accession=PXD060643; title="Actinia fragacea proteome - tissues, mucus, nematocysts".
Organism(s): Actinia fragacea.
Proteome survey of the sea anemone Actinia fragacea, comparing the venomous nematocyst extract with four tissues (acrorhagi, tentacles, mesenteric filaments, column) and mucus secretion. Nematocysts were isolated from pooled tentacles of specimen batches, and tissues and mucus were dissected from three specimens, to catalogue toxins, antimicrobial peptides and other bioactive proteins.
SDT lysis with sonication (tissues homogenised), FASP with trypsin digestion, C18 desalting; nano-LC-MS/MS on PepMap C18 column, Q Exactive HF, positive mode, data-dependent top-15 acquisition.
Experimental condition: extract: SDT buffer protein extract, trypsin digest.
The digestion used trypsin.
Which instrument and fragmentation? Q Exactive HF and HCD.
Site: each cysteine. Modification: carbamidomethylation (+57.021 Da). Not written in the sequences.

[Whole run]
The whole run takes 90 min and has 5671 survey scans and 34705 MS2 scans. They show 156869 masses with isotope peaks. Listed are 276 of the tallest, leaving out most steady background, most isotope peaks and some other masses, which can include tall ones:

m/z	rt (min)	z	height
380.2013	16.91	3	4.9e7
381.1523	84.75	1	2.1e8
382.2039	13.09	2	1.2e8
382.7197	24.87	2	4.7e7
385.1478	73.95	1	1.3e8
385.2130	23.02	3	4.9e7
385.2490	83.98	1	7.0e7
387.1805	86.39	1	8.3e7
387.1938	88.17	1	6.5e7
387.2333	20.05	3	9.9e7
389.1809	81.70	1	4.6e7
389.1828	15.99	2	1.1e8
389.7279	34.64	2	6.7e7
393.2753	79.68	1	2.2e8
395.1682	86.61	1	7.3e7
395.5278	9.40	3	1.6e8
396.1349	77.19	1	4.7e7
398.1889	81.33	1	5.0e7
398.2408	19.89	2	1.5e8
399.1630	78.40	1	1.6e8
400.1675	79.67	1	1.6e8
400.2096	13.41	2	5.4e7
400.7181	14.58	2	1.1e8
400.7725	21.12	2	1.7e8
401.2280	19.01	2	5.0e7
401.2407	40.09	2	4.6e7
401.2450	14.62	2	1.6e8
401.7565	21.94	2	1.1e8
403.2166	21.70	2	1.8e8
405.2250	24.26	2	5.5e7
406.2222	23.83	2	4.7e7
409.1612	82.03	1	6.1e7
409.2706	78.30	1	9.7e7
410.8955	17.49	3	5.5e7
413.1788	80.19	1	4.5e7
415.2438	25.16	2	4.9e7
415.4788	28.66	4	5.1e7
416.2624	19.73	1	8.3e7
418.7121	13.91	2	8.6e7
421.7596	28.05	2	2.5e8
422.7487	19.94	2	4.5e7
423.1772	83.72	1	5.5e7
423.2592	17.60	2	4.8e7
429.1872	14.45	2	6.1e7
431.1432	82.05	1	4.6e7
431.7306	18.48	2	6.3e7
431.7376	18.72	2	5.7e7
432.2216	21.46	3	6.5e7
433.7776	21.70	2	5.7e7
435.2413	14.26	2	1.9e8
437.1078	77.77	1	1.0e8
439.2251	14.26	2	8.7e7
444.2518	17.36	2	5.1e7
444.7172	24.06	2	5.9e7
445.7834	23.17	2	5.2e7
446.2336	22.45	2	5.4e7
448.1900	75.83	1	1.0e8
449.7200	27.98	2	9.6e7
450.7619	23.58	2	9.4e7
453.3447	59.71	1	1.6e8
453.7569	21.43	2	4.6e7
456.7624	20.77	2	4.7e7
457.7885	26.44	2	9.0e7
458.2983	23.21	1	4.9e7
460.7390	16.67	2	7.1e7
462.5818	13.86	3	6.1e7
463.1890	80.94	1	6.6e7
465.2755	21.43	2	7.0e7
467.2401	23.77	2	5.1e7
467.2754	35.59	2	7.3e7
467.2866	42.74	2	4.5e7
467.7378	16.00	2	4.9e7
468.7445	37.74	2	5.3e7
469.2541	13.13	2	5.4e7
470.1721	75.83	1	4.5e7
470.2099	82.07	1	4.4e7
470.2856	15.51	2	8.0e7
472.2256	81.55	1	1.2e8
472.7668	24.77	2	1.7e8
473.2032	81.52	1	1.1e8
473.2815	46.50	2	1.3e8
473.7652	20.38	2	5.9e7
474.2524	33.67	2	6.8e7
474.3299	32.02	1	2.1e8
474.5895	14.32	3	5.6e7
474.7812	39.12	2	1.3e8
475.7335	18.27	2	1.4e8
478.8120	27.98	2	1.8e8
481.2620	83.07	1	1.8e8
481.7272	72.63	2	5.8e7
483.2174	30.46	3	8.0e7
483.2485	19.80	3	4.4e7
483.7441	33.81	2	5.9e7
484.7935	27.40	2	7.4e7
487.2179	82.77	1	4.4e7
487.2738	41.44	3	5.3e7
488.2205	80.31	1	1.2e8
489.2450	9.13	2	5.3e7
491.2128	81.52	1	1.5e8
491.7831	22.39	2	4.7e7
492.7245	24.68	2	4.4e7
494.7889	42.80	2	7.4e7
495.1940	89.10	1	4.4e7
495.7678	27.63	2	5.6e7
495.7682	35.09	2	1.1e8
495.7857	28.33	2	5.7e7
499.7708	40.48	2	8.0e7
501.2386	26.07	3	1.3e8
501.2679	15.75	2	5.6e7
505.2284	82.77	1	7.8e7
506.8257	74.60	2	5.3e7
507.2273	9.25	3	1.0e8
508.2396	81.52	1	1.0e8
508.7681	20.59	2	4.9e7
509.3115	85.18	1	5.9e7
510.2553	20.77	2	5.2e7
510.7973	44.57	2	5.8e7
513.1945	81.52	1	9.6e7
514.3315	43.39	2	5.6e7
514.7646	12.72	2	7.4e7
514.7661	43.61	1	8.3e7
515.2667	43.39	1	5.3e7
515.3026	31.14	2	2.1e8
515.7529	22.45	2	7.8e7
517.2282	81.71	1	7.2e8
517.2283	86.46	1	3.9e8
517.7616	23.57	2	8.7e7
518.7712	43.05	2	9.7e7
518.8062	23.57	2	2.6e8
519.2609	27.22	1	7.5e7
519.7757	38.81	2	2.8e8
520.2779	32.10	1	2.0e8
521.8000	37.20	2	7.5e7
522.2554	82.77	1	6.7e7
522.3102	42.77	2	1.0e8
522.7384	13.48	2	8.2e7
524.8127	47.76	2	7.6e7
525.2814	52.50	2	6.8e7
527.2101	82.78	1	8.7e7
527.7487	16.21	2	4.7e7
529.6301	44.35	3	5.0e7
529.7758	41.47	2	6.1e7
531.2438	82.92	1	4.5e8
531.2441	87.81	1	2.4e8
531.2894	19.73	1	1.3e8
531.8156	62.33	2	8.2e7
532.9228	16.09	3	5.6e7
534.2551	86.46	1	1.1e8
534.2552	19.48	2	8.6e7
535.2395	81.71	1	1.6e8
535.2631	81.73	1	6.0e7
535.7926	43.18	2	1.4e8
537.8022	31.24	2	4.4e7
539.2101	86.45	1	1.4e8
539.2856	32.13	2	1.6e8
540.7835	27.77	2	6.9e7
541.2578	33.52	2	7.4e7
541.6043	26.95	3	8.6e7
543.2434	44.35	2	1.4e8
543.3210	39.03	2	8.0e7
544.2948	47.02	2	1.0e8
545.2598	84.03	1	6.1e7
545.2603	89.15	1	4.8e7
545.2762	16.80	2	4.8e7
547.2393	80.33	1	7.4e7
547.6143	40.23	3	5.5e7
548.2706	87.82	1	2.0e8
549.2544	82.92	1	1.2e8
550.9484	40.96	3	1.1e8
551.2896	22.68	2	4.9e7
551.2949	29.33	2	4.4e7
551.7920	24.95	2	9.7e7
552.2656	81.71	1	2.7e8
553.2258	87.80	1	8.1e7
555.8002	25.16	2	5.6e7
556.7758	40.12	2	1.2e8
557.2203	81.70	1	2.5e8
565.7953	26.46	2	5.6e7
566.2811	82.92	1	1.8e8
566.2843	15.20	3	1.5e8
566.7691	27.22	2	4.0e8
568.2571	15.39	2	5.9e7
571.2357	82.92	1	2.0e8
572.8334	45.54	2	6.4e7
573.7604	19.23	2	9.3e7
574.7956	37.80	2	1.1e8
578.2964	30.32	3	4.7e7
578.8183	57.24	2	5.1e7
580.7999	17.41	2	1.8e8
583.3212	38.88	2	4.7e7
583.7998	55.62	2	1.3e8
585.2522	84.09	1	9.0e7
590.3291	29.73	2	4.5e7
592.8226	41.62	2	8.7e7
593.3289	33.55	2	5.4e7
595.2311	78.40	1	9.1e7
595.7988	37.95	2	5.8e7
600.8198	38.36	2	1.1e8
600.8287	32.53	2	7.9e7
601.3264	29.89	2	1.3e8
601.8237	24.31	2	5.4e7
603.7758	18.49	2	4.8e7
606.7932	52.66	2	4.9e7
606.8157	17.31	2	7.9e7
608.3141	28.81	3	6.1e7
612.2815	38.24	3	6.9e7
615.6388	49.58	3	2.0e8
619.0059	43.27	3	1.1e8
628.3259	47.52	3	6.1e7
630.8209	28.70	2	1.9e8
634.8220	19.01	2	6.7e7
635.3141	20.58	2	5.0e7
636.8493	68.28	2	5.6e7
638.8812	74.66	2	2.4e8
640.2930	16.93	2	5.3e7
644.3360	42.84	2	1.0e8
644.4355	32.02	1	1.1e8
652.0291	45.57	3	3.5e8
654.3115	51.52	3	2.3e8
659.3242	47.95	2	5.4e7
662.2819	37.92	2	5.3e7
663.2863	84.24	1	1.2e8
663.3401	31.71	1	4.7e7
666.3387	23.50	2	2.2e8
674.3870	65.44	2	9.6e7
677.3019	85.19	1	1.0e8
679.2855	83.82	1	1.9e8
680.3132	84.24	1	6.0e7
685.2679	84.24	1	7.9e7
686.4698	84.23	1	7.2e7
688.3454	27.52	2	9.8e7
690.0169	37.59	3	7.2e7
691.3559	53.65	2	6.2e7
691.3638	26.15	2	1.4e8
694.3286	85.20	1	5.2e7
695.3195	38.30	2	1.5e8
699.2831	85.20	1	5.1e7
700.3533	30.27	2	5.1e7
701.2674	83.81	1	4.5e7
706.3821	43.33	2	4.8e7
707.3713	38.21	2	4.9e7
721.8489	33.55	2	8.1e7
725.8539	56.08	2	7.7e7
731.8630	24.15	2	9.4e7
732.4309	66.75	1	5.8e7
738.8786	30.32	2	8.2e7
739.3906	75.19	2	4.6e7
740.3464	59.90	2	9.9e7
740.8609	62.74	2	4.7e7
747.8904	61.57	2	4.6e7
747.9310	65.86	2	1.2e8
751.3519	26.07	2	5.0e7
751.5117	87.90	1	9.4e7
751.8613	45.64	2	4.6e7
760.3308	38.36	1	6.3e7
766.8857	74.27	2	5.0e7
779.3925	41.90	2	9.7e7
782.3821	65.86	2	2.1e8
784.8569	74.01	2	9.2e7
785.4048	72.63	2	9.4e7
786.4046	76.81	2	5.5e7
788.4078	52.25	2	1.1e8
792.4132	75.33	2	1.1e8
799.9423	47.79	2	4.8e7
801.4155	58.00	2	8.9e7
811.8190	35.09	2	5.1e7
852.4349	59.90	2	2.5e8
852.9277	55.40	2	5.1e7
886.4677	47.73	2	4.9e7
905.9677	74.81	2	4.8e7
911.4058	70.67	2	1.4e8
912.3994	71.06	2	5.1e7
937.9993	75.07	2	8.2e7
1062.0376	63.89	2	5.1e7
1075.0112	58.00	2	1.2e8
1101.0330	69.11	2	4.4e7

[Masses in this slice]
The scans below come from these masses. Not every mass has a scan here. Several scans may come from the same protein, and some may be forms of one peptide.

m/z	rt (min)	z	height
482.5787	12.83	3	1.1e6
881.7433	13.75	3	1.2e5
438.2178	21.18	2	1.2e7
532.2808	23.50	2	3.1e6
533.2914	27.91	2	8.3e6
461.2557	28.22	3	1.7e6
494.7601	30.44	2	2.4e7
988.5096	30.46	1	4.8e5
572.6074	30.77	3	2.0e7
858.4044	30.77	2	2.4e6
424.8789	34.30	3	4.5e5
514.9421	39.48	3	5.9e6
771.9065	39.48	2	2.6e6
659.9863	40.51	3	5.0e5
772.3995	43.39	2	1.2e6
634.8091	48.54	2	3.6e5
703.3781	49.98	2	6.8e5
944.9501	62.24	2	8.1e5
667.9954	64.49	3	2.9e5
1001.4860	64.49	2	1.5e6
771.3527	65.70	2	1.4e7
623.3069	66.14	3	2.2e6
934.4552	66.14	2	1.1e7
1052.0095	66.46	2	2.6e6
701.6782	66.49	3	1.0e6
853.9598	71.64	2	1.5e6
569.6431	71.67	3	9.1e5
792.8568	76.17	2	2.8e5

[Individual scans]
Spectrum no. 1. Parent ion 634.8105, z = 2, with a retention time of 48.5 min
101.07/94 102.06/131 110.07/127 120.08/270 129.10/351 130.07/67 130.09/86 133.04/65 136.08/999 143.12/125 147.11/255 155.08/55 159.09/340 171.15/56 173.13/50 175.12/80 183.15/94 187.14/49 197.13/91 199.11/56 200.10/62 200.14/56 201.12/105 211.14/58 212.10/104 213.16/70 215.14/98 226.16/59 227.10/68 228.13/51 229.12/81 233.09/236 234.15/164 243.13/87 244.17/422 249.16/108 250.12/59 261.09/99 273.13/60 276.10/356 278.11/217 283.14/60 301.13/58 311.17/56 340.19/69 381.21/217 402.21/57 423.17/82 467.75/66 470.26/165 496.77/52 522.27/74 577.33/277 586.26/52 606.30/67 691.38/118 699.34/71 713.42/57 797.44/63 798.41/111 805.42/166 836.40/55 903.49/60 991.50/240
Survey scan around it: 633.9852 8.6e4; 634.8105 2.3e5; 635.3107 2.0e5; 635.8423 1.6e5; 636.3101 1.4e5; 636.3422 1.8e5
Match: YNWNNPVFSK, very high, 99%
Ions assigned:
mz,ion
120.08,imm(F)
129.10,y1-18
130.09,y1-17
136.08,imm(Y)
147.11,y1
159.09,imm(W)
197.13,internal-PV
212.10,internal-NP
234.15,y2
250.12,a2
261.09,b2-17
273.13,internal-NW-28
278.11,b2
301.13,internal-NW
311.17,internal-NPV
381.21,y3
577.33,y5
691.38,y6
805.42,y7
991.50,y8

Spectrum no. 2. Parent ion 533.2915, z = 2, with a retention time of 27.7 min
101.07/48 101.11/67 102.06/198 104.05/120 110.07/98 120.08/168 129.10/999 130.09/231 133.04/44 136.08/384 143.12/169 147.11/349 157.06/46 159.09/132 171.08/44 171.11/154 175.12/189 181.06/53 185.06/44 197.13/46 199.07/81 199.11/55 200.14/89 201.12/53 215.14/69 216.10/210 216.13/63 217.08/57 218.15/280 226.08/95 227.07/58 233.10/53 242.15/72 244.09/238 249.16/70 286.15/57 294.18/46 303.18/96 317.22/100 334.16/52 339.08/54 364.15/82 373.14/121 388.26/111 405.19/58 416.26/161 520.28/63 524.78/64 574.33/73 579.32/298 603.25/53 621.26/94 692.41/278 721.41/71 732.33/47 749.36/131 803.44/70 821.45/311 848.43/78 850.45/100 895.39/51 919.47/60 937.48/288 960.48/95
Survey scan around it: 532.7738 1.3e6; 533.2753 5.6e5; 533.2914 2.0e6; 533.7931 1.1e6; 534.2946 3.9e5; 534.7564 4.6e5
Match: KSEFWAVAK, very high, 99%
Ions assigned:
mz,ion
101.11,a1
102.06,imm(E)
120.08,imm(F)
129.10,y1-18
130.09,y1-17
147.11,y1
159.09,imm(W)
199.11,b2-17
200.14,y2-18
201.12,y2-17
216.13,b2
218.15,y2
242.15,internal-AVA
317.22,y3
364.15,internal-SEF
388.26,y4
405.19,internal-FWA
524.78,prec-17^2
574.33,y5
721.41,y6
732.33,b6-17
749.36,b6
848.43,b7
850.45,y7
919.47,b8
937.48,y8

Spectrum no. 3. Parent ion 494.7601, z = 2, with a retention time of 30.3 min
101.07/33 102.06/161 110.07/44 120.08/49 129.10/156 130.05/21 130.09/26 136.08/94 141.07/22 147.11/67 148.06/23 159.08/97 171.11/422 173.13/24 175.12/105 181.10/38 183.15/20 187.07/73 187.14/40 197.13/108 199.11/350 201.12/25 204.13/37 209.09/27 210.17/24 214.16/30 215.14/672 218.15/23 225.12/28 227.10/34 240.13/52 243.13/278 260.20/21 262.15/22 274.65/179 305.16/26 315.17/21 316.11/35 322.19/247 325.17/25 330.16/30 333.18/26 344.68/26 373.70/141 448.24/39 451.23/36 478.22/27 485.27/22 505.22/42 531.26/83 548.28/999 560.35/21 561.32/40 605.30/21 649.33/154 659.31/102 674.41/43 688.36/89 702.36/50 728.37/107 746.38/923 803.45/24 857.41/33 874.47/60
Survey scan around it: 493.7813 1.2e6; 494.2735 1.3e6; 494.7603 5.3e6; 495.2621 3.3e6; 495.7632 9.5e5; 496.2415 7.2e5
Match: LEPTPEFR, high, 95%
Ions assigned:
mz,ion
102.06,imm(E)
120.08,imm(F)
171.11,internal-PT-28
175.12,y1
181.10,internal-PT-18
199.11,internal-PT
209.09,internal-EP-18
215.14,a2
225.12,b2-18
227.10,internal-EP
243.13,b2
274.65,y4^2
305.16,y2-17
322.19,y2
325.17,y5^2
373.70,y6^2
451.23,y3
531.26,y4-17
548.28,y4
649.33,y5
728.37,y6-18
746.38,y6
857.41,y7-18

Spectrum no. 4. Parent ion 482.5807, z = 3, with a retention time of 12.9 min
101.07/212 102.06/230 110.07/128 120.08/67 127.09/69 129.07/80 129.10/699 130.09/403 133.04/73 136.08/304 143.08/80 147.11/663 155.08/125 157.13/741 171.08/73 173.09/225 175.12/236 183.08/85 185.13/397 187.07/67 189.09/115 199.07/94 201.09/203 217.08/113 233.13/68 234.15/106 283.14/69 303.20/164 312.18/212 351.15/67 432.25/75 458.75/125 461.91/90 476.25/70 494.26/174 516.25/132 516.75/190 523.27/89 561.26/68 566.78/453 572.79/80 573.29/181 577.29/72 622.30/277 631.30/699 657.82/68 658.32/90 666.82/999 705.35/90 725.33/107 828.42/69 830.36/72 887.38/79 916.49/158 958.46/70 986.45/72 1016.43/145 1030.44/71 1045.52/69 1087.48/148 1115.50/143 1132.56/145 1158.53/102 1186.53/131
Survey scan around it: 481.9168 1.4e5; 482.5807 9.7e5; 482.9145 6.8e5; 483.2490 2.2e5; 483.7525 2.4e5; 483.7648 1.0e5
Match: LAESEAQREEGVK, very high, 99%
Ions assigned:
mz,ion
101.07,imm(Q)
102.06,imm(E)
129.10,y1-18
130.09,y1-17
147.11,y1
157.13,a2
173.09,internal-AE-28
183.08,internal-AE-18
185.13,b2
187.07,internal-EG
189.09,internal-ES-28
199.07,internal-ES-18
201.09,internal-AE
217.08,internal-ES
303.20,y3
432.25,y4
458.75,y8^2
523.27,y9^2
566.78,y10^2
622.30,y11-18^2
631.30,y11^2
657.82,y12-18^2
658.32,y12-18^2 isotope
666.82,y12^2
828.42,y7-17
916.49,y8
1045.52,y9
1132.56,y10

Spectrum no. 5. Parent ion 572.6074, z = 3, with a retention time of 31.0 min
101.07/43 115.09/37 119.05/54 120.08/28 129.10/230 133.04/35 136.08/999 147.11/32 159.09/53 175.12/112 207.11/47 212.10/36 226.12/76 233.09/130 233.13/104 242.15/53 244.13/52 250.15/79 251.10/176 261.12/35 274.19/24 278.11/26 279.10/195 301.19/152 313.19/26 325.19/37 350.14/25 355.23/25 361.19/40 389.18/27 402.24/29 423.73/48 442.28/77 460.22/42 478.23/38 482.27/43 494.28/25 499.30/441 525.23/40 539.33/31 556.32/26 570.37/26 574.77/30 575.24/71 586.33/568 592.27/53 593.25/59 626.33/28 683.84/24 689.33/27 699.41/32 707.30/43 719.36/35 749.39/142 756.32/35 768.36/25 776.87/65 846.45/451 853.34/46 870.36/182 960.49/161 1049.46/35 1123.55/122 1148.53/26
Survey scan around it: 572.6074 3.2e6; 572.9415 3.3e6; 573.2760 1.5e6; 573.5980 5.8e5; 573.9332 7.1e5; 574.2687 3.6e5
Match: YDADKYNPYSPQVR, very high, 99%
Ions assigned:
mz,ion
101.07,imm(Q)
136.08,imm(Y)
175.12,y1
212.10,internal-NP
226.12,internal-PQ
233.13,internal-PY-28
244.13,internal-DK
250.15,y4^2
251.10,a2
261.12,internal-PY
274.19,y2
278.11,internal-YN
279.10,b2
325.19,internal-PQV
350.14,b3
402.24,y3
423.73,y7^2
478.23,internal-ADKY
482.27,y4-17
499.30,y4
575.24,b5-18
586.33,y5
593.25,b5
626.33,y10^2
683.84,y11^2
719.36,y12^2
749.39,y6
756.32,b6
768.36,y13-17^2
776.87,y13^2
846.45,y7
853.34,b7-17
870.36,b7
960.49,y8
1123.55,y9

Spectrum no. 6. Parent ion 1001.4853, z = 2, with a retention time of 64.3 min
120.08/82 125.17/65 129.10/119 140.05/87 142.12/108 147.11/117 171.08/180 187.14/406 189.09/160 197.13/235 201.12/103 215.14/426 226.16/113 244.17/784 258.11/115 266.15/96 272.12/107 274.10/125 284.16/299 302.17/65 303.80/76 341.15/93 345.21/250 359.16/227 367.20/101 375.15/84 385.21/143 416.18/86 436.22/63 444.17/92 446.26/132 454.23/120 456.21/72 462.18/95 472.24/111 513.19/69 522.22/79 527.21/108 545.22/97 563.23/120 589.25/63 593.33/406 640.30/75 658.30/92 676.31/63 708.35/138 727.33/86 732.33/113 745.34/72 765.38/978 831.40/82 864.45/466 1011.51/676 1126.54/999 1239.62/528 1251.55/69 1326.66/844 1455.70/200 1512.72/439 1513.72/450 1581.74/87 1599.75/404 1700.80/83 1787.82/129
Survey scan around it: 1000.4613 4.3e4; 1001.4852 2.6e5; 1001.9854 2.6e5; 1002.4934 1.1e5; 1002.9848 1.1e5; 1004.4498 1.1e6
Match: ITSTSGESLDFVGDFTTPK, very high, 99%
Ions assigned:
mz,ion
120.08,imm(F)
129.10,y1-18
147.11,y1
171.08,internal-TS-18
187.14,a2
189.09,internal-TS
197.13,b2-18
201.12,internal-SL
215.14,b2
226.16,y2-18
244.17,y2
272.12,internal-VGD
274.10,internal-SGE
284.16,b3-18
302.17,b3
345.21,y3
375.15,internal-TSGE
385.21,b4-18
446.26,y4
472.24,b5-18
593.33,y5
658.30,b7-18
676.31,b7
708.35,y6
745.34,b8-18
765.38,y7
864.45,y8
1011.51,y9
1126.54,y10
1239.62,y11
1326.66,y12
1455.70,y13
1512.72,y14
1513.72,y14 isotope
1581.74,y15-18
1599.75,y15
1700.80,y16
1787.82,y17

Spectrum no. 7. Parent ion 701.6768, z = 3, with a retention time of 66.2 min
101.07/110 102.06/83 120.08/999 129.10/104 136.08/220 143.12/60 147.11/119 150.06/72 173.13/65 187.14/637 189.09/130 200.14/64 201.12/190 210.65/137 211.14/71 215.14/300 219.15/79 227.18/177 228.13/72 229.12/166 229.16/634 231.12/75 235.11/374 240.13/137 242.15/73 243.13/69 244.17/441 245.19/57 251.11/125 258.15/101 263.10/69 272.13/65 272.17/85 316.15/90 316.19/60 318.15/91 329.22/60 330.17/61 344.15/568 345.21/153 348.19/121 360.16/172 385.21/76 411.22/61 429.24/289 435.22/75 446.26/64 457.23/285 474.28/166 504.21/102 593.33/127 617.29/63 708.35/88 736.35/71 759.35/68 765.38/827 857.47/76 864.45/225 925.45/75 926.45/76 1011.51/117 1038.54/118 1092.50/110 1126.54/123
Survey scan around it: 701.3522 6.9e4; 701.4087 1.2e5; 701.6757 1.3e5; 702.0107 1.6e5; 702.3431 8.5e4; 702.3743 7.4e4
Against scan 6, the neutral mass is about 101.05 Da heavier. The peaks in common include that scan's y3, y4, y5, y6, y7, y8, y9 and y10. Moved by the same mass: scan 6's b2 to 316.19 (b3 here).
Match: TITSTSGESLDFVGDFTTPK, very high, 99%
Ions assigned:
mz,ion
102.06,imm(E)
120.08,imm(F)
129.10,y1-18
147.11,y1
173.13,internal-SL-28
187.14,a2
189.09,internal-TS
201.12,internal-SL
215.14,b2
229.12,internal-LD
235.11,internal-DF-28
244.17,y2
263.10,internal-DF
272.13,internal-VGD
316.15,internal-SLD
316.19,b3
330.17,internal-ESL
345.21,y3
385.21,b4-18
429.24,y4-17
446.26,y4
593.33,y5
708.35,y6
759.35,b8-18
765.38,y7
864.45,y8
1011.51,y9
1092.50,b11
1126.54,y10

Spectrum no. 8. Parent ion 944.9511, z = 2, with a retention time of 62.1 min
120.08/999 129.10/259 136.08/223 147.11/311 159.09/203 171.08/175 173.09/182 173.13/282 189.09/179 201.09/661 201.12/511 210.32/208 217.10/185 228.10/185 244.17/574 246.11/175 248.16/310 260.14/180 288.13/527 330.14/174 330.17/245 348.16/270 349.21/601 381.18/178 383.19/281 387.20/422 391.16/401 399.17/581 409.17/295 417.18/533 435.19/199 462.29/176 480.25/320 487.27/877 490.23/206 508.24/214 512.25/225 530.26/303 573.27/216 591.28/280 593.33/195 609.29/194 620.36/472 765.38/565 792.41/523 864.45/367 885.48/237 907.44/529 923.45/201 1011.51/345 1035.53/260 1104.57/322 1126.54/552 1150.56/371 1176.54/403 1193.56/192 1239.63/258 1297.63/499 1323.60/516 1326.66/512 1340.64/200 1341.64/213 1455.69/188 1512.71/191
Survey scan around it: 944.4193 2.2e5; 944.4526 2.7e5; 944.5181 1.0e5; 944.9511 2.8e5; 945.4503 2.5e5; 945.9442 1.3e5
Relative to scan 6, this peptide measures about 113.07 Da lighter. The peaks in common include that scan's y7, y8, y9, y10, y11, y12, y13 and y14.
Match: TSTSGESLDFVGDFTTPK, very high, 99%
Ions assigned:
mz,ion
120.08,imm(F)
129.10,y1-18
147.11,y1
171.08,b2-18
189.09,b2
228.10,internal-TSG-18
244.17,y2
246.11,internal-TSG
330.17,internal-ESL
593.33,y5
765.38,y7
864.45,y8
1011.51,y9
1126.54,y10
1239.63,y11
1326.66,y12
1455.69,y13
1512.71,y14

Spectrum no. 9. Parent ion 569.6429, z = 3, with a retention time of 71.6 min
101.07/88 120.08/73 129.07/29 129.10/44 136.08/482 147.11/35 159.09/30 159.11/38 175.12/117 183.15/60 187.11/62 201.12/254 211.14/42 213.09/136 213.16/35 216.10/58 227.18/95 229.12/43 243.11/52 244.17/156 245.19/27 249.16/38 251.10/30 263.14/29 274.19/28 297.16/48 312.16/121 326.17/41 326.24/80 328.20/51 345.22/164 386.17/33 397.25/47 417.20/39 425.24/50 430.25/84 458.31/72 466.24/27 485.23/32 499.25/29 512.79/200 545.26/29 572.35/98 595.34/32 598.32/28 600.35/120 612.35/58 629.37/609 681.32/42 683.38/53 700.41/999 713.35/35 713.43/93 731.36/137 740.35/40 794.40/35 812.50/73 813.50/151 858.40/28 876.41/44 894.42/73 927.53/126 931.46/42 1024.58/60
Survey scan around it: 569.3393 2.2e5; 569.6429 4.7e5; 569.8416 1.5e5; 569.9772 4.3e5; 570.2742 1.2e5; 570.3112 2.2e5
Match: VSQSTLDYIAGNLGLR, very high, 99%
Ions assigned:
mz,ion
101.07,imm(Q)
129.07,internal-AG
136.08,imm(Y)
159.11,a2
175.12,y1
187.11,b2
201.12,internal-LD-28
216.10,internal-SQ
229.12,internal-LD
243.11,internal-AGN
297.16,b3-18
328.20,y3-17
345.22,y3
417.20,internal-STLD
458.31,y4
485.23,b5-18
572.35,y5
598.32,b6-18
612.35,y6-17
629.37,y6
683.38,y7-17
700.41,y7
713.35,b7-18
731.36,b7
813.50,y8
876.41,b8-18
894.42,b8

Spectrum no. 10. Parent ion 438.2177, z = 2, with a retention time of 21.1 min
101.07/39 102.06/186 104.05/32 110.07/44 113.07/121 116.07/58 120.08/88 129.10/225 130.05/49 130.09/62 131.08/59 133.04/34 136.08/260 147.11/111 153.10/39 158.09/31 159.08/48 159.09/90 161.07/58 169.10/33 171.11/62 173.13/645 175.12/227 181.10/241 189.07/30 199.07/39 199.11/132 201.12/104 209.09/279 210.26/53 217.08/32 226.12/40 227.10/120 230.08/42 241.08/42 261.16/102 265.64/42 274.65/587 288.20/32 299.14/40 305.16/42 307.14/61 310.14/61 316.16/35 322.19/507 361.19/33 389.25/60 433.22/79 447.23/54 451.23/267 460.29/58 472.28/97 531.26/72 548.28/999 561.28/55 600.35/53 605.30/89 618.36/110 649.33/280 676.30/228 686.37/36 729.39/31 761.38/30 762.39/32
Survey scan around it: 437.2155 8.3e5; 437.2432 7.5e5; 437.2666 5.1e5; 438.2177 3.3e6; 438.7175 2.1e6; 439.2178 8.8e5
Against scan 3, the neutral mass is about 113.08 Da lighter. Shared peaks include that scan's y1, y2, y3, y4, y4^2 and y5.
Match: EPTPEFR, very high, 99%
Ions assigned:
mz,ion
102.06,a1
120.08,imm(F)
158.09,y1-17
175.12,y1
199.11,a2
209.09,b2-18
227.10,b2
265.64,y4-18^2
274.65,y4^2
305.16,y2-17
310.14,b3-18
316.16,y5-18^2
322.19,y2
433.22,y3-18
451.23,y3
531.26,y4-17
548.28,y4
649.33,y5

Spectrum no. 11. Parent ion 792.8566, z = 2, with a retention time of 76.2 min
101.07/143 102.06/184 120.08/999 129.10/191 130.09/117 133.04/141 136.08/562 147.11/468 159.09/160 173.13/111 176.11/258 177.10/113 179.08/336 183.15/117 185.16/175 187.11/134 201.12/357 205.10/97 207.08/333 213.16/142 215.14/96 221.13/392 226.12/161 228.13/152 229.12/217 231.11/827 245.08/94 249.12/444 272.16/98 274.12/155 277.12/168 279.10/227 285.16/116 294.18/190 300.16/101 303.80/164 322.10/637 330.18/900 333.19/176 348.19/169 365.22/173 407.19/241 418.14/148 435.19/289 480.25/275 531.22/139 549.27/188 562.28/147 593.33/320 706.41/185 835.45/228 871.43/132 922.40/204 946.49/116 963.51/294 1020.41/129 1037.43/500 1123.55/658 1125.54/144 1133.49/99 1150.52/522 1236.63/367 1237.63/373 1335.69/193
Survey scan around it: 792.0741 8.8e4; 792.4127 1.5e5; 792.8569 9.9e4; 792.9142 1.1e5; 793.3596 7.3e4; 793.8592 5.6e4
Match: [Carbamyl]-YDILDNMQDTWK, high, 85% or anything else, very low, 15%
Ions assigned:
mz,ion
101.07,imm(Q)
129.10,y1-18
130.09,y1-17
136.08,imm(Y)
147.11,y1
159.09,imm(W)
179.08,a1
207.08,b1
322.10,b2
333.19,y2
407.19,a3
435.19,b3
531.22,internal-QDTW
549.27,y4
922.40,y7
1020.41,y8-17
1037.43,y8
1133.49,y9-17
1150.52,y9

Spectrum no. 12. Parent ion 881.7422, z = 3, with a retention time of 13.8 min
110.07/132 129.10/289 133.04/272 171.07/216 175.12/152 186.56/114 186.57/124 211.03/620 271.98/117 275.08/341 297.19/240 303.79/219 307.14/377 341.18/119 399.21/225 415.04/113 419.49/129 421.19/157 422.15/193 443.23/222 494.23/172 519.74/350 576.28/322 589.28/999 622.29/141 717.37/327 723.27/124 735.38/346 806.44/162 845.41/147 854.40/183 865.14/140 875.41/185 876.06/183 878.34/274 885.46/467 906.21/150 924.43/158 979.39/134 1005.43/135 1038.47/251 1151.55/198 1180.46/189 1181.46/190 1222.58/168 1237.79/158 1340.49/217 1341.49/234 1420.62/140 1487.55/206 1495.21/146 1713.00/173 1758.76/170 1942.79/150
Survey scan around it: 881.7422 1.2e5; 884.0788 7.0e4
Match: NQRPNQGENLASSCSN[Deamidated]PAKPANCK, low, 55% or NQRPNQGENLASSCSNPAKPANCK at M+1, very low, 30%
Either deamidation, or the instrument picked a heavier isotope.
Ions assigned (first sequence):
mz,ion
129.10,y1-18
133.04,imm(C(cam))
297.19,internal-PAK
307.14,y2
399.21,b3
421.19,y3
443.23,y8^2
519.74,b9^2
576.28,b10^2
589.28,y5
717.37,y6
876.06,prec-17^3
885.46,y8
924.43,b8
1038.47,b9
1151.55,b10
1222.58,b11

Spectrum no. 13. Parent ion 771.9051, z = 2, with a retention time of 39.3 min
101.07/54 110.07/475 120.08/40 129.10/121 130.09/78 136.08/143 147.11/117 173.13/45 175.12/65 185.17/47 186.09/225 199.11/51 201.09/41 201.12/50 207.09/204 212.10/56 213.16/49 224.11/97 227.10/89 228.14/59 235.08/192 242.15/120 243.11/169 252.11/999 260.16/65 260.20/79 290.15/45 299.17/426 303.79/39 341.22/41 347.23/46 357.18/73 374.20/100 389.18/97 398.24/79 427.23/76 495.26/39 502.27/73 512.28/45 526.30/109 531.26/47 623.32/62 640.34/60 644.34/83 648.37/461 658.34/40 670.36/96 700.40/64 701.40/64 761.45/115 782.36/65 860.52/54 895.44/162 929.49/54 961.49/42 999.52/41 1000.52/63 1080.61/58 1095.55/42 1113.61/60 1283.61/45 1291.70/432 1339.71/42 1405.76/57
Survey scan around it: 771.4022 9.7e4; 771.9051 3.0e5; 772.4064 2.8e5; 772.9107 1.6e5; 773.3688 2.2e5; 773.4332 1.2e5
Match: HNPNGYVLPGYALK, very high, 99%
Ions assigned:
mz,ion
110.07,imm(H)
129.10,y1-18
130.09,y1-17
136.08,imm(Y)
147.11,y1
185.17,internal-VL-28
212.10,internal-NP
213.16,internal-VL
224.11,a2
235.08,b2-17
252.11,b2
260.20,y2
389.18,internal-PGYA
502.27,internal-PGYAL
531.26,internal-PNGYV
644.34,internal-PNGYVL
648.37,y6
761.45,y7
782.36,b7
860.52,y8
895.44,b8
1080.61,y10
1283.61,b12
1291.70,y12
1405.76,y13

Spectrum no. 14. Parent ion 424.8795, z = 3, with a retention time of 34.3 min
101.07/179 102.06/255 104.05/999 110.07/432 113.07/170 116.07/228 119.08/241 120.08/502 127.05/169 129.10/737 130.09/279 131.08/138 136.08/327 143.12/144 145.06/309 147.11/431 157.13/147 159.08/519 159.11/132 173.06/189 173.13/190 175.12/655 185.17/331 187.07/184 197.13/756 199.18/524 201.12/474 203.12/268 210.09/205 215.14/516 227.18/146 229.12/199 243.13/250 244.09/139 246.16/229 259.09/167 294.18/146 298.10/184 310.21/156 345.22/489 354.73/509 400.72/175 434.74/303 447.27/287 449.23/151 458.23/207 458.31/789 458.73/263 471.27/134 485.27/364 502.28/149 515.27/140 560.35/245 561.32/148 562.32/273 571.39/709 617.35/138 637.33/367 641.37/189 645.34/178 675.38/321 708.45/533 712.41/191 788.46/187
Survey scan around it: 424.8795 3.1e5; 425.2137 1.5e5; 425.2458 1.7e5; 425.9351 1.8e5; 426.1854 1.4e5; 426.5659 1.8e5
Match: DGMTCHLLVAR, very high, 99%
Ions assigned:
mz,ion
104.05,imm(M)
110.07,imm(H)
145.06,a2
173.06,b2
175.12,y1
246.16,y2
345.22,y3
354.73,y6^2
434.74,y7^2
458.31,y4
485.27,y8^2
571.39,y5
708.45,y6

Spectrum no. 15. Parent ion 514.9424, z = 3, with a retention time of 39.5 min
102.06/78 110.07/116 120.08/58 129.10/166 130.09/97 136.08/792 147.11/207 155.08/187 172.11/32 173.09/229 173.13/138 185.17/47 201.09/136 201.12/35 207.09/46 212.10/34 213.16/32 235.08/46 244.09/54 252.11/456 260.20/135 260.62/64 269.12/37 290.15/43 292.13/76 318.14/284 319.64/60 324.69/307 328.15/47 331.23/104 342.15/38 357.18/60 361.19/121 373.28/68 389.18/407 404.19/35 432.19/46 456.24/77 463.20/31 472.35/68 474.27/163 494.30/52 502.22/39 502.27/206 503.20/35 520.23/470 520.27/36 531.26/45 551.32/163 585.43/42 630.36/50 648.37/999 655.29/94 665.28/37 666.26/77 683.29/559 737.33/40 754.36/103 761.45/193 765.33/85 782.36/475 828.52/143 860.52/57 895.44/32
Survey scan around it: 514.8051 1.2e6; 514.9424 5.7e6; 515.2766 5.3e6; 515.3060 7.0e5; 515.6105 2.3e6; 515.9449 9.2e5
Same neutral mass as scan 13, at another charge and at about the same time. Shared peaks include scan 13's b2, b7, b8, y1, y2, y6, y7 and y8.
Match: HNPNGYVLPGYALK, very high, 99%
Ions assigned:
mz,ion
110.07,imm(H)
129.10,y1-18
130.09,y1-17
136.08,imm(Y)
147.11,y1
155.08,internal-PG
185.17,internal-VL-28
212.10,internal-NP
213.16,internal-VL
235.08,b2-17
252.11,b2
260.20,y2
260.62,b5^2
269.12,internal-PNG
292.13,internal-GYA
318.14,internal-PGY
324.69,y6^2
331.23,y3
342.15,b6^2
389.18,internal-PGYA
432.19,internal-PNGY
463.20,b4
494.30,y4
502.22,b5-18
502.27,internal-PGYAL
503.20,b5-17
520.23,b5
531.26,internal-PNGYV
551.32,y5
648.37,y6
655.29,a6
665.28,b6-18
666.26,b6-17
683.29,b6
754.36,a7
761.45,y7
765.33,b7-17
782.36,b7
860.52,y8
895.44,b8

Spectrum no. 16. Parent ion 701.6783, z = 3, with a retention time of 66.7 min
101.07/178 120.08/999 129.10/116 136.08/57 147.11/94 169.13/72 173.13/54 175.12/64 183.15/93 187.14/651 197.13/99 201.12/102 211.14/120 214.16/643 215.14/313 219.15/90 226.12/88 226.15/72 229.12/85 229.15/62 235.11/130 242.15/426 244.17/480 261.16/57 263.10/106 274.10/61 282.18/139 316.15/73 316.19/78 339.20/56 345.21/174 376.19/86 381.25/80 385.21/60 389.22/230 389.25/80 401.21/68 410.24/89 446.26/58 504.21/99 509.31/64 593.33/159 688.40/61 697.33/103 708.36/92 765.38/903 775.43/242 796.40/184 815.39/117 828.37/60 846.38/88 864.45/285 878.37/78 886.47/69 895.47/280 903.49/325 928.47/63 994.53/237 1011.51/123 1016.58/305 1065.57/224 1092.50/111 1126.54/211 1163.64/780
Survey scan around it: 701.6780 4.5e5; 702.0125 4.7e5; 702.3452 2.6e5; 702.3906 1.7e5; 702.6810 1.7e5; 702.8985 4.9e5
Same precursor as scan 7. Shared peaks include that scan's y3, y4, y5, y6, y7, y8, y9 and y10.
Match: TITSTSGESLDFVGDFTTPK, very high, 99%
Ions assigned:
mz,ion
120.08,imm(F)
129.10,y1-18
147.11,y1
173.13,internal-SL-28
187.14,a2
197.13,b2-18
201.12,internal-SL
215.14,b2
226.15,y2-18
229.12,internal-LD
235.11,internal-DF-28
244.17,y2
263.10,internal-DF
274.10,internal-SGE
316.15,internal-SLD
316.19,b3
345.21,y3
376.19,internal-LDF
385.21,b4-18
446.26,y4
593.33,y5
708.36,y6
765.38,y7
846.38,b9-18
864.45,y8
1011.51,y9
1092.50,b11
1126.54,y10

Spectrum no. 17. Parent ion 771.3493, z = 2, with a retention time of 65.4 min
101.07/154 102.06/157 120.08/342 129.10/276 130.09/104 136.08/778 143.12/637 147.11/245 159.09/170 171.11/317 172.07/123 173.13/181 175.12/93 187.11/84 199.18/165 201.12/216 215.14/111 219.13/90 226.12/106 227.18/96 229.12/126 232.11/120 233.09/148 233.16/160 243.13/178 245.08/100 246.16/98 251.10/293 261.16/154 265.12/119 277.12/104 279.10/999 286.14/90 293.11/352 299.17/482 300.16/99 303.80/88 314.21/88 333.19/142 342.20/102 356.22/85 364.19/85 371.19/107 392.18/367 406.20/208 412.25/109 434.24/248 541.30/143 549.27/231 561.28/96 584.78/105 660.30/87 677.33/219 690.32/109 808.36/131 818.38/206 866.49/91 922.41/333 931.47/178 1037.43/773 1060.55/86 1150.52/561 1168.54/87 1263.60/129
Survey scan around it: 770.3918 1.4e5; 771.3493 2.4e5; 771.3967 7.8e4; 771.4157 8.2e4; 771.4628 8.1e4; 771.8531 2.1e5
Compared with scan 11, this peptide measures about 43.01 Da lighter. Recurring here: that scan's y1, y2, y4, y7, y8 and y9. Shifted by that mass: that scan's b3 to 392.18.
Match: YDILDNMQDTWK, very high, 99%
Ions assigned:
mz,ion
101.07,imm(Q)
129.10,y1-18
130.09,y1-17
136.08,imm(Y)
147.11,y1
159.09,imm(W)
199.18,internal-IL-28
201.12,internal-DI-28
227.18,internal-IL
229.12,internal-DI
251.10,a2
279.10,b2
333.19,y2
342.20,internal-DIL
364.19,a3
392.18,b3
434.24,y3
549.27,y4
660.30,y5-17
677.33,y5
808.36,y6
922.41,y7
1037.43,y8
1150.52,y9
1263.60,y10

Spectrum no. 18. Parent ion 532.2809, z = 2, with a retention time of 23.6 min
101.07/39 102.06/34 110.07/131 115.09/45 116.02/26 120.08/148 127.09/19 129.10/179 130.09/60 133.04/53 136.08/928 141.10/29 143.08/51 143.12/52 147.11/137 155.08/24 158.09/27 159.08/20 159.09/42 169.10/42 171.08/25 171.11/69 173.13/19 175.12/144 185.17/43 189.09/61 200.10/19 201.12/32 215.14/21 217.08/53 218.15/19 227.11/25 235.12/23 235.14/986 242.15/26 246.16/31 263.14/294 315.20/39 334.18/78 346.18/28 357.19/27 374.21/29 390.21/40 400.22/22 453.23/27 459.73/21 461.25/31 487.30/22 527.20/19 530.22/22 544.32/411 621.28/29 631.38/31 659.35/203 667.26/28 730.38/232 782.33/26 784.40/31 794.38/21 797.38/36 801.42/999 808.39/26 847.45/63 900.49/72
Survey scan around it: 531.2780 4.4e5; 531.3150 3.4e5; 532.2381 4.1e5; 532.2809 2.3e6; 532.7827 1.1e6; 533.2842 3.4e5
Match: YVAADGLQAR, very high, 99%
Ions assigned:
mz,ion
101.07,imm(Q)
115.09,internal-AA-28
136.08,imm(Y)
143.08,internal-AA
143.12,internal-VA-28
158.09,y1-17
171.11,internal-VA
175.12,y1
200.10,internal-QA
235.14,a2
242.15,internal-LQ
246.16,y2
263.14,b2
334.18,b3
357.19,y3-17
374.21,y3
487.30,y4
544.32,y5
659.35,y6
730.38,y7
784.40,y8-17
801.42,y8
900.49,y9

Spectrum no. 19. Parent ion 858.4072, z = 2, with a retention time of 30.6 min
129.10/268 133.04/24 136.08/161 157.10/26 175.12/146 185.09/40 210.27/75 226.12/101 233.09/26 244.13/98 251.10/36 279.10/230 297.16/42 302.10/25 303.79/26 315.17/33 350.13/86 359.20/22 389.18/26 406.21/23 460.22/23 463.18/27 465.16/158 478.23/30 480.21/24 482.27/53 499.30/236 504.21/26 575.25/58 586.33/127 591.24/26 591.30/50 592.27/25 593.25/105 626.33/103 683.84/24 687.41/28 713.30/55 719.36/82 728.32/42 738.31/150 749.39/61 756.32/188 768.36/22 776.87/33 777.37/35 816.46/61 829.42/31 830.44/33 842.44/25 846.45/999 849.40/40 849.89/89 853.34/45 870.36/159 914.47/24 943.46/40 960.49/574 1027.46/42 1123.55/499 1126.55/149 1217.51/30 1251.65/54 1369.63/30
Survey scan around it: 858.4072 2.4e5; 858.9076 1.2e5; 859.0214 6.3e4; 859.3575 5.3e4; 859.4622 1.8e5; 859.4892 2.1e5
The same neutral mass as scan 5, at another charge and at about the same time. Shared peaks include scan 5's y6, y7, y8, y9, y10^2, y11^2, y12^2 and y13^2.
Match: YDADKYNPYSPQVR, very high, 99%
Ions assigned:
mz,ion
136.08,imm(Y)
157.10,internal-SP-28
175.12,y1
185.09,internal-SP
226.12,internal-PQ
244.13,internal-DK
251.10,a2
279.10,b2
302.10,internal-DAD
315.17,internal-ADK
350.13,b3
406.21,internal-KYN
465.16,b4
478.23,internal-ADKY
482.27,y4-17
499.30,y4
575.25,b5-18
586.33,y5
593.25,b5
626.33,y10^2
683.84,y11^2
713.30,b12-17^2
719.36,y12^2
728.32,a6
738.31,b6-18
749.39,y6
756.32,b6
768.36,y13-17^2
776.87,y13^2
777.37,y13^2 isotope
829.42,y7-17
846.45,y7
849.40,prec-18^2
849.89,prec-17^2
853.34,b7-17
870.36,b7
943.46,y8-17
960.49,y8
1123.55,y9
1217.51,b10
1251.65,y10

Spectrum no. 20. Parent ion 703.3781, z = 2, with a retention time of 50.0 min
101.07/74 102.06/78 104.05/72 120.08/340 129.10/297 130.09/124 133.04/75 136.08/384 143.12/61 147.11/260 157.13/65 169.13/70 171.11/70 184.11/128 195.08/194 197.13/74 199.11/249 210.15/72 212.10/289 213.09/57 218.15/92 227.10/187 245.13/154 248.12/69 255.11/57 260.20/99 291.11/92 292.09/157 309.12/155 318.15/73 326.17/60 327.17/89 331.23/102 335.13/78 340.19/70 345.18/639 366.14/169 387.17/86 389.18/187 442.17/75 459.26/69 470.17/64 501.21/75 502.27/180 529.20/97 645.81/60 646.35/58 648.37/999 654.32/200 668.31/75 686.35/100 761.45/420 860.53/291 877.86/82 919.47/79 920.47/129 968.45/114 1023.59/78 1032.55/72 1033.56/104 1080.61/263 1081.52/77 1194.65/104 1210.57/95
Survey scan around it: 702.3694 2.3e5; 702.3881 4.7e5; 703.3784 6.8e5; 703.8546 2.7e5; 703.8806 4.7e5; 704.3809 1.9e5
Compared with scan 13, the neutral mass is about 137.05 Da lighter. Recurring here: that scan's y1, y2, y6, y7, y8 and y10.
Match: NPNGYVLPGYALK, very high, 99%
Ions assigned:
mz,ion
129.10,y1-18
130.09,y1-17
136.08,imm(Y)
147.11,y1
184.11,a2
195.08,b2-17
212.10,b2
260.20,y2
309.12,b3-17
318.15,internal-PGY
331.23,y3
335.13,internal-NGY
366.14,b4-17
389.18,internal-PGYA
502.27,internal-PGYAL
529.20,b5-17
646.35,y12^2
648.37,y6
761.45,y7
860.53,y8
1023.59,y9
1080.61,y10
1194.65,y11

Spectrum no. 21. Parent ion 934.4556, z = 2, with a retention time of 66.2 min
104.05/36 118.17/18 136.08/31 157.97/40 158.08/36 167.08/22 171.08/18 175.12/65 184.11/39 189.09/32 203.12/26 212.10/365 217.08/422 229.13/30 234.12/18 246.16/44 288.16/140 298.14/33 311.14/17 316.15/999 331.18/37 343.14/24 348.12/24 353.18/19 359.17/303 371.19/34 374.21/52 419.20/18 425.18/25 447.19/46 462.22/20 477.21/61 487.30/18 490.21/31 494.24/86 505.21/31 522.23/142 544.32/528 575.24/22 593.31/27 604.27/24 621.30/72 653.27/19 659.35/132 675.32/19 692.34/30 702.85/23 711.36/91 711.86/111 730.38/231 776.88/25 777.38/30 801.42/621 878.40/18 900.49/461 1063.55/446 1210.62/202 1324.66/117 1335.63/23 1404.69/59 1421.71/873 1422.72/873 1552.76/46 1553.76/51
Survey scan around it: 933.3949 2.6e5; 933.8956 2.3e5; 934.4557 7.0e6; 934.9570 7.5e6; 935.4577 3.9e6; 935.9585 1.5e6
Relative to scan 18, the neutral mass is about 804.35 Da heavier. The peaks in common include scan 18's y2, y3, y4, y5, y6, y7, y8 and y9.
Match: TDVMPNFYVAADGLQAR, very high, 99%
Ions assigned:
mz,ion
104.05,imm(M)
136.08,imm(Y)
175.12,y1
184.11,internal-PN-28
189.09,a2
212.10,internal-PN
217.08,b2
229.13,y2-17
246.16,y2
288.16,a3
298.14,b3-18
311.14,internal-FY
316.15,b3
343.14,internal-MPN
359.17,internal-PNF
374.21,y3
419.20,a4
425.18,internal-NFY
447.19,b4
487.30,y4
490.21,internal-MPNF
522.23,internal-PNFY
544.32,y5
621.30,internal-PNFYV
659.35,y6
692.34,internal-PNFYVA
702.85,y13-17^2
711.36,y13^2
711.86,y13^2 isotope
730.38,y7
776.88,y14^2
777.38,y14^2 isotope
801.42,y8
900.49,y9
1063.55,y10
1210.62,y11
1324.66,y12
1404.69,y13-17
1421.71,y13
1422.72,y13 isotope
1552.76,y14
1553.76,y14 isotope

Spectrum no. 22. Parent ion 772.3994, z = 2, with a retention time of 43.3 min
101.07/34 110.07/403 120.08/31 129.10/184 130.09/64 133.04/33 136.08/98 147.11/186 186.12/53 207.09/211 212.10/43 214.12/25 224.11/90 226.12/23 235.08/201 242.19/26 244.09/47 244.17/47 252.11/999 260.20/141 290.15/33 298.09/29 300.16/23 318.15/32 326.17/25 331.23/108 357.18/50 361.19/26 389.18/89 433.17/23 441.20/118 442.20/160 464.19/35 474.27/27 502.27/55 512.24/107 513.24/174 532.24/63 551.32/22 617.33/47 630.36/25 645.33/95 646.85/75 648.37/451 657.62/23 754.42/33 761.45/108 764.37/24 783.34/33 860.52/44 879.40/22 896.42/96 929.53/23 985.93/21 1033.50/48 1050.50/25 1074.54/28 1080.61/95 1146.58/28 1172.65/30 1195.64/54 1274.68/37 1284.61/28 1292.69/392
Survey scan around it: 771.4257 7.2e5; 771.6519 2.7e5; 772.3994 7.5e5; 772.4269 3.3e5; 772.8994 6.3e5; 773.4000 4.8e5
Relative to scan 15, the neutral mass is about 0.98 Da heavier. The peaks in common include that scan's b2, y1, y2, y3, y5, y6, y7 and y8. Shifted by that mass: that scan's b4 to 464.19, b7 to 783.34, b8 to 896.42.
Match: HNPN[Deamidated]GYVLPGYALK, very high, 99%
Ions assigned:
mz,ion
110.07,imm(H)
129.10,y1-18
130.09,y1-17
136.08,imm(Y)
147.11,y1
212.10,internal-NP
224.11,a2
235.08,b2-17
242.19,y2-18
252.11,b2
260.20,y2
318.15,internal-PGY
331.23,y3
389.18,internal-PGYA
433.17,internal-PN[Deamidated]GY
464.19,b4
502.27,internal-PGYAL
532.24,internal-PN[Deamidated]GYV
551.32,y5
645.33,internal-PN[Deamidated]GYVL
646.85,y12^2
648.37,y6
761.45,y7
783.34,b7
860.52,y8
879.40,b8-17
896.42,b8
1050.50,b10
1080.61,y10
1195.64,y11
1284.61,b12
1292.69,y12

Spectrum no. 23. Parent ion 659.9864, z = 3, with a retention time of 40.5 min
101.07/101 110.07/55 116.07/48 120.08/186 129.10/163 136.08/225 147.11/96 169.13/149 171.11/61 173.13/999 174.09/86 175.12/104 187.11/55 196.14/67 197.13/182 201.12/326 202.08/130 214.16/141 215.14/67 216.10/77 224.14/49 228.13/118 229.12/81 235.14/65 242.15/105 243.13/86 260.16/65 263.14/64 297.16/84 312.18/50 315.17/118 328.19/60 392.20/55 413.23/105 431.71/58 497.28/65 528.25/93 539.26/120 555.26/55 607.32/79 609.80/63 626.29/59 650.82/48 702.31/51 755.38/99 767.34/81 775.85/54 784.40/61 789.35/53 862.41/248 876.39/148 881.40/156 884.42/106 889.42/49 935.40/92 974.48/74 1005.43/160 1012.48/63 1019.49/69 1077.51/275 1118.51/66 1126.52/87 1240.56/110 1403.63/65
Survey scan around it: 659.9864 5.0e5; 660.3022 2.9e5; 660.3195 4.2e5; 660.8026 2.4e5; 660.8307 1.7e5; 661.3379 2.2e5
Match: TVGGLFYNNQENLDTHR, very high, 99%
Ions assigned:
mz,ion
101.07,imm(Q)
110.07,imm(H)
120.08,imm(F)
136.08,imm(Y)
171.11,internal-GL
173.13,a2
175.12,y1
201.12,b2
228.13,internal-NL
229.12,internal-LD
297.16,b4-18
312.18,y2
315.17,b4
413.23,y3
528.25,y4
702.31,y11^2
755.38,y6
767.34,y12-17^2
775.85,y12^2
884.42,y7
889.42,y15^2
1012.48,y8
1126.52,y9
1240.56,y10
1403.63,y11

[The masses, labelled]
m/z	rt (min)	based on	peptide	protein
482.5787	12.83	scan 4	LAESEAQREEGVK	Myosin-3-like (A0A6P8I4X8)
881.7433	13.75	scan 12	NQRPNQGENLASSCSN[Deamidated]PAKPANCK (uncertain)	Spidroin-2-like (A0A6P8ILU2)
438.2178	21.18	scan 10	EPTPEFR	beta-N-acetylhexosaminidase (A0A6P8IF06)
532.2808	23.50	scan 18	YVAADGLQAR	beta-N-acetylhexosaminidase (A0A6P8IF06)
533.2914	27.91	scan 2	KSEFWAVAK	beta-N-acetylhexosaminidase (A0A6P8IF06)
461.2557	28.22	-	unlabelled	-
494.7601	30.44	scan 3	LEPTPEFR	beta-N-acetylhexosaminidase (A0A6P8IF06)
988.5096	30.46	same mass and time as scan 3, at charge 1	LEPTPEFR	beta-N-acetylhexosaminidase (A0A6P8IF06)
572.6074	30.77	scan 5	YDADKYNPYSPQVR	beta-N-acetylhexosaminidase (A0A6P8IF06)
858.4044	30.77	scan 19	YDADKYNPYSPQVR	beta-N-acetylhexosaminidase (A0A6P8IF06)
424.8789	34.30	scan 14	DGMTCHLLVAR	Spidroin-2-like (A0A6P8ILU2)
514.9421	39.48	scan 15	HNPNGYVLPGYALK	beta-N-acetylhexosaminidase (A0A6P8IF06)
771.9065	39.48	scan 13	HNPNGYVLPGYALK	beta-N-acetylhexosaminidase (A0A6P8IF06)
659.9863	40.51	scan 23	TVGGLFYNNQENLDTHR	Myosin-3-like (A0A6P8I4X8)
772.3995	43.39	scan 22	HNPN[Deamidated]GYVLPGYALK	beta-N-acetylhexosaminidase (A0A6P8IF06)
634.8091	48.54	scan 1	YNWNNPVFSK	Spidroin-2-like (A0A6P8ILU2)
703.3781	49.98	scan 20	NPNGYVLPGYALK	beta-N-acetylhexosaminidase (A0A6P8IF06)
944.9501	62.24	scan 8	TSTSGESLDFVGDFTTPK	beta-N-acetylhexosaminidase (A0A6P8IF06)
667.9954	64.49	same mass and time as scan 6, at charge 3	ITSTSGESLDFVGDFTTPK	beta-N-acetylhexosaminidase (A0A6P8IF06)
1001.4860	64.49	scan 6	ITSTSGESLDFVGDFTTPK	beta-N-acetylhexosaminidase (A0A6P8IF06)
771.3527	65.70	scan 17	YDILDNMQDTWK	beta-N-acetylhexosaminidase (A0A6P8IF06)
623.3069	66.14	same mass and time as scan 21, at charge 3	TDVMPNFYVAADGLQAR	beta-N-acetylhexosaminidase (A0A6P8IF06)
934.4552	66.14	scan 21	TDVMPNFYVAADGLQAR	beta-N-acetylhexosaminidase (A0A6P8IF06)
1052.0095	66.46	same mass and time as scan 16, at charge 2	TITSTSGESLDFVGDFTTPK	beta-N-acetylhexosaminidase (A0A6P8IF06)
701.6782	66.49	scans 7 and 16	TITSTSGESLDFVGDFTTPK	beta-N-acetylhexosaminidase (A0A6P8IF06)
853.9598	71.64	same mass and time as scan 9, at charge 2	VSQSTLDYIAGNLGLR	beta-N-acetylhexosaminidase (A0A6P8IF06)
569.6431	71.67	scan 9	VSQSTLDYIAGNLGLR	beta-N-acetylhexosaminidase (A0A6P8IF06)
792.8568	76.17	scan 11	[Carbamyl]-YDILDNMQDTWK	beta-N-acetylhexosaminidase (A0A6P8IF06)

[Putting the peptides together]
- Scans 1, 12 and 14: 3 peptides of Spidroin-2-like (LOC116302443, A0A6P8ILU2, Actinia tenebrosa). These scans cover residues 292-315, 328-337 and 363-373 of its 394 residues.
- Scans 2, 3, 5, 6, 7, 8, 9, 10, 11, 13, 15, 16, 17, 18, 19, 20, 21 and 22: 13 peptides of beta-N-acetylhexosaminidase (LOC116300351, A0A6P8IF06, Actinia tenebrosa). These scans cover residues 22-49, 87-100, 111-118, 131-176 and 181-194 of its 1791 residues.
- Scans 4 and 23: 2 peptides of Myosin-3-like (LOC116298278, A0A6P8I4X8, Actinia tenebrosa). These scans cover residues 58-74 and 186-198 of its 530 residues.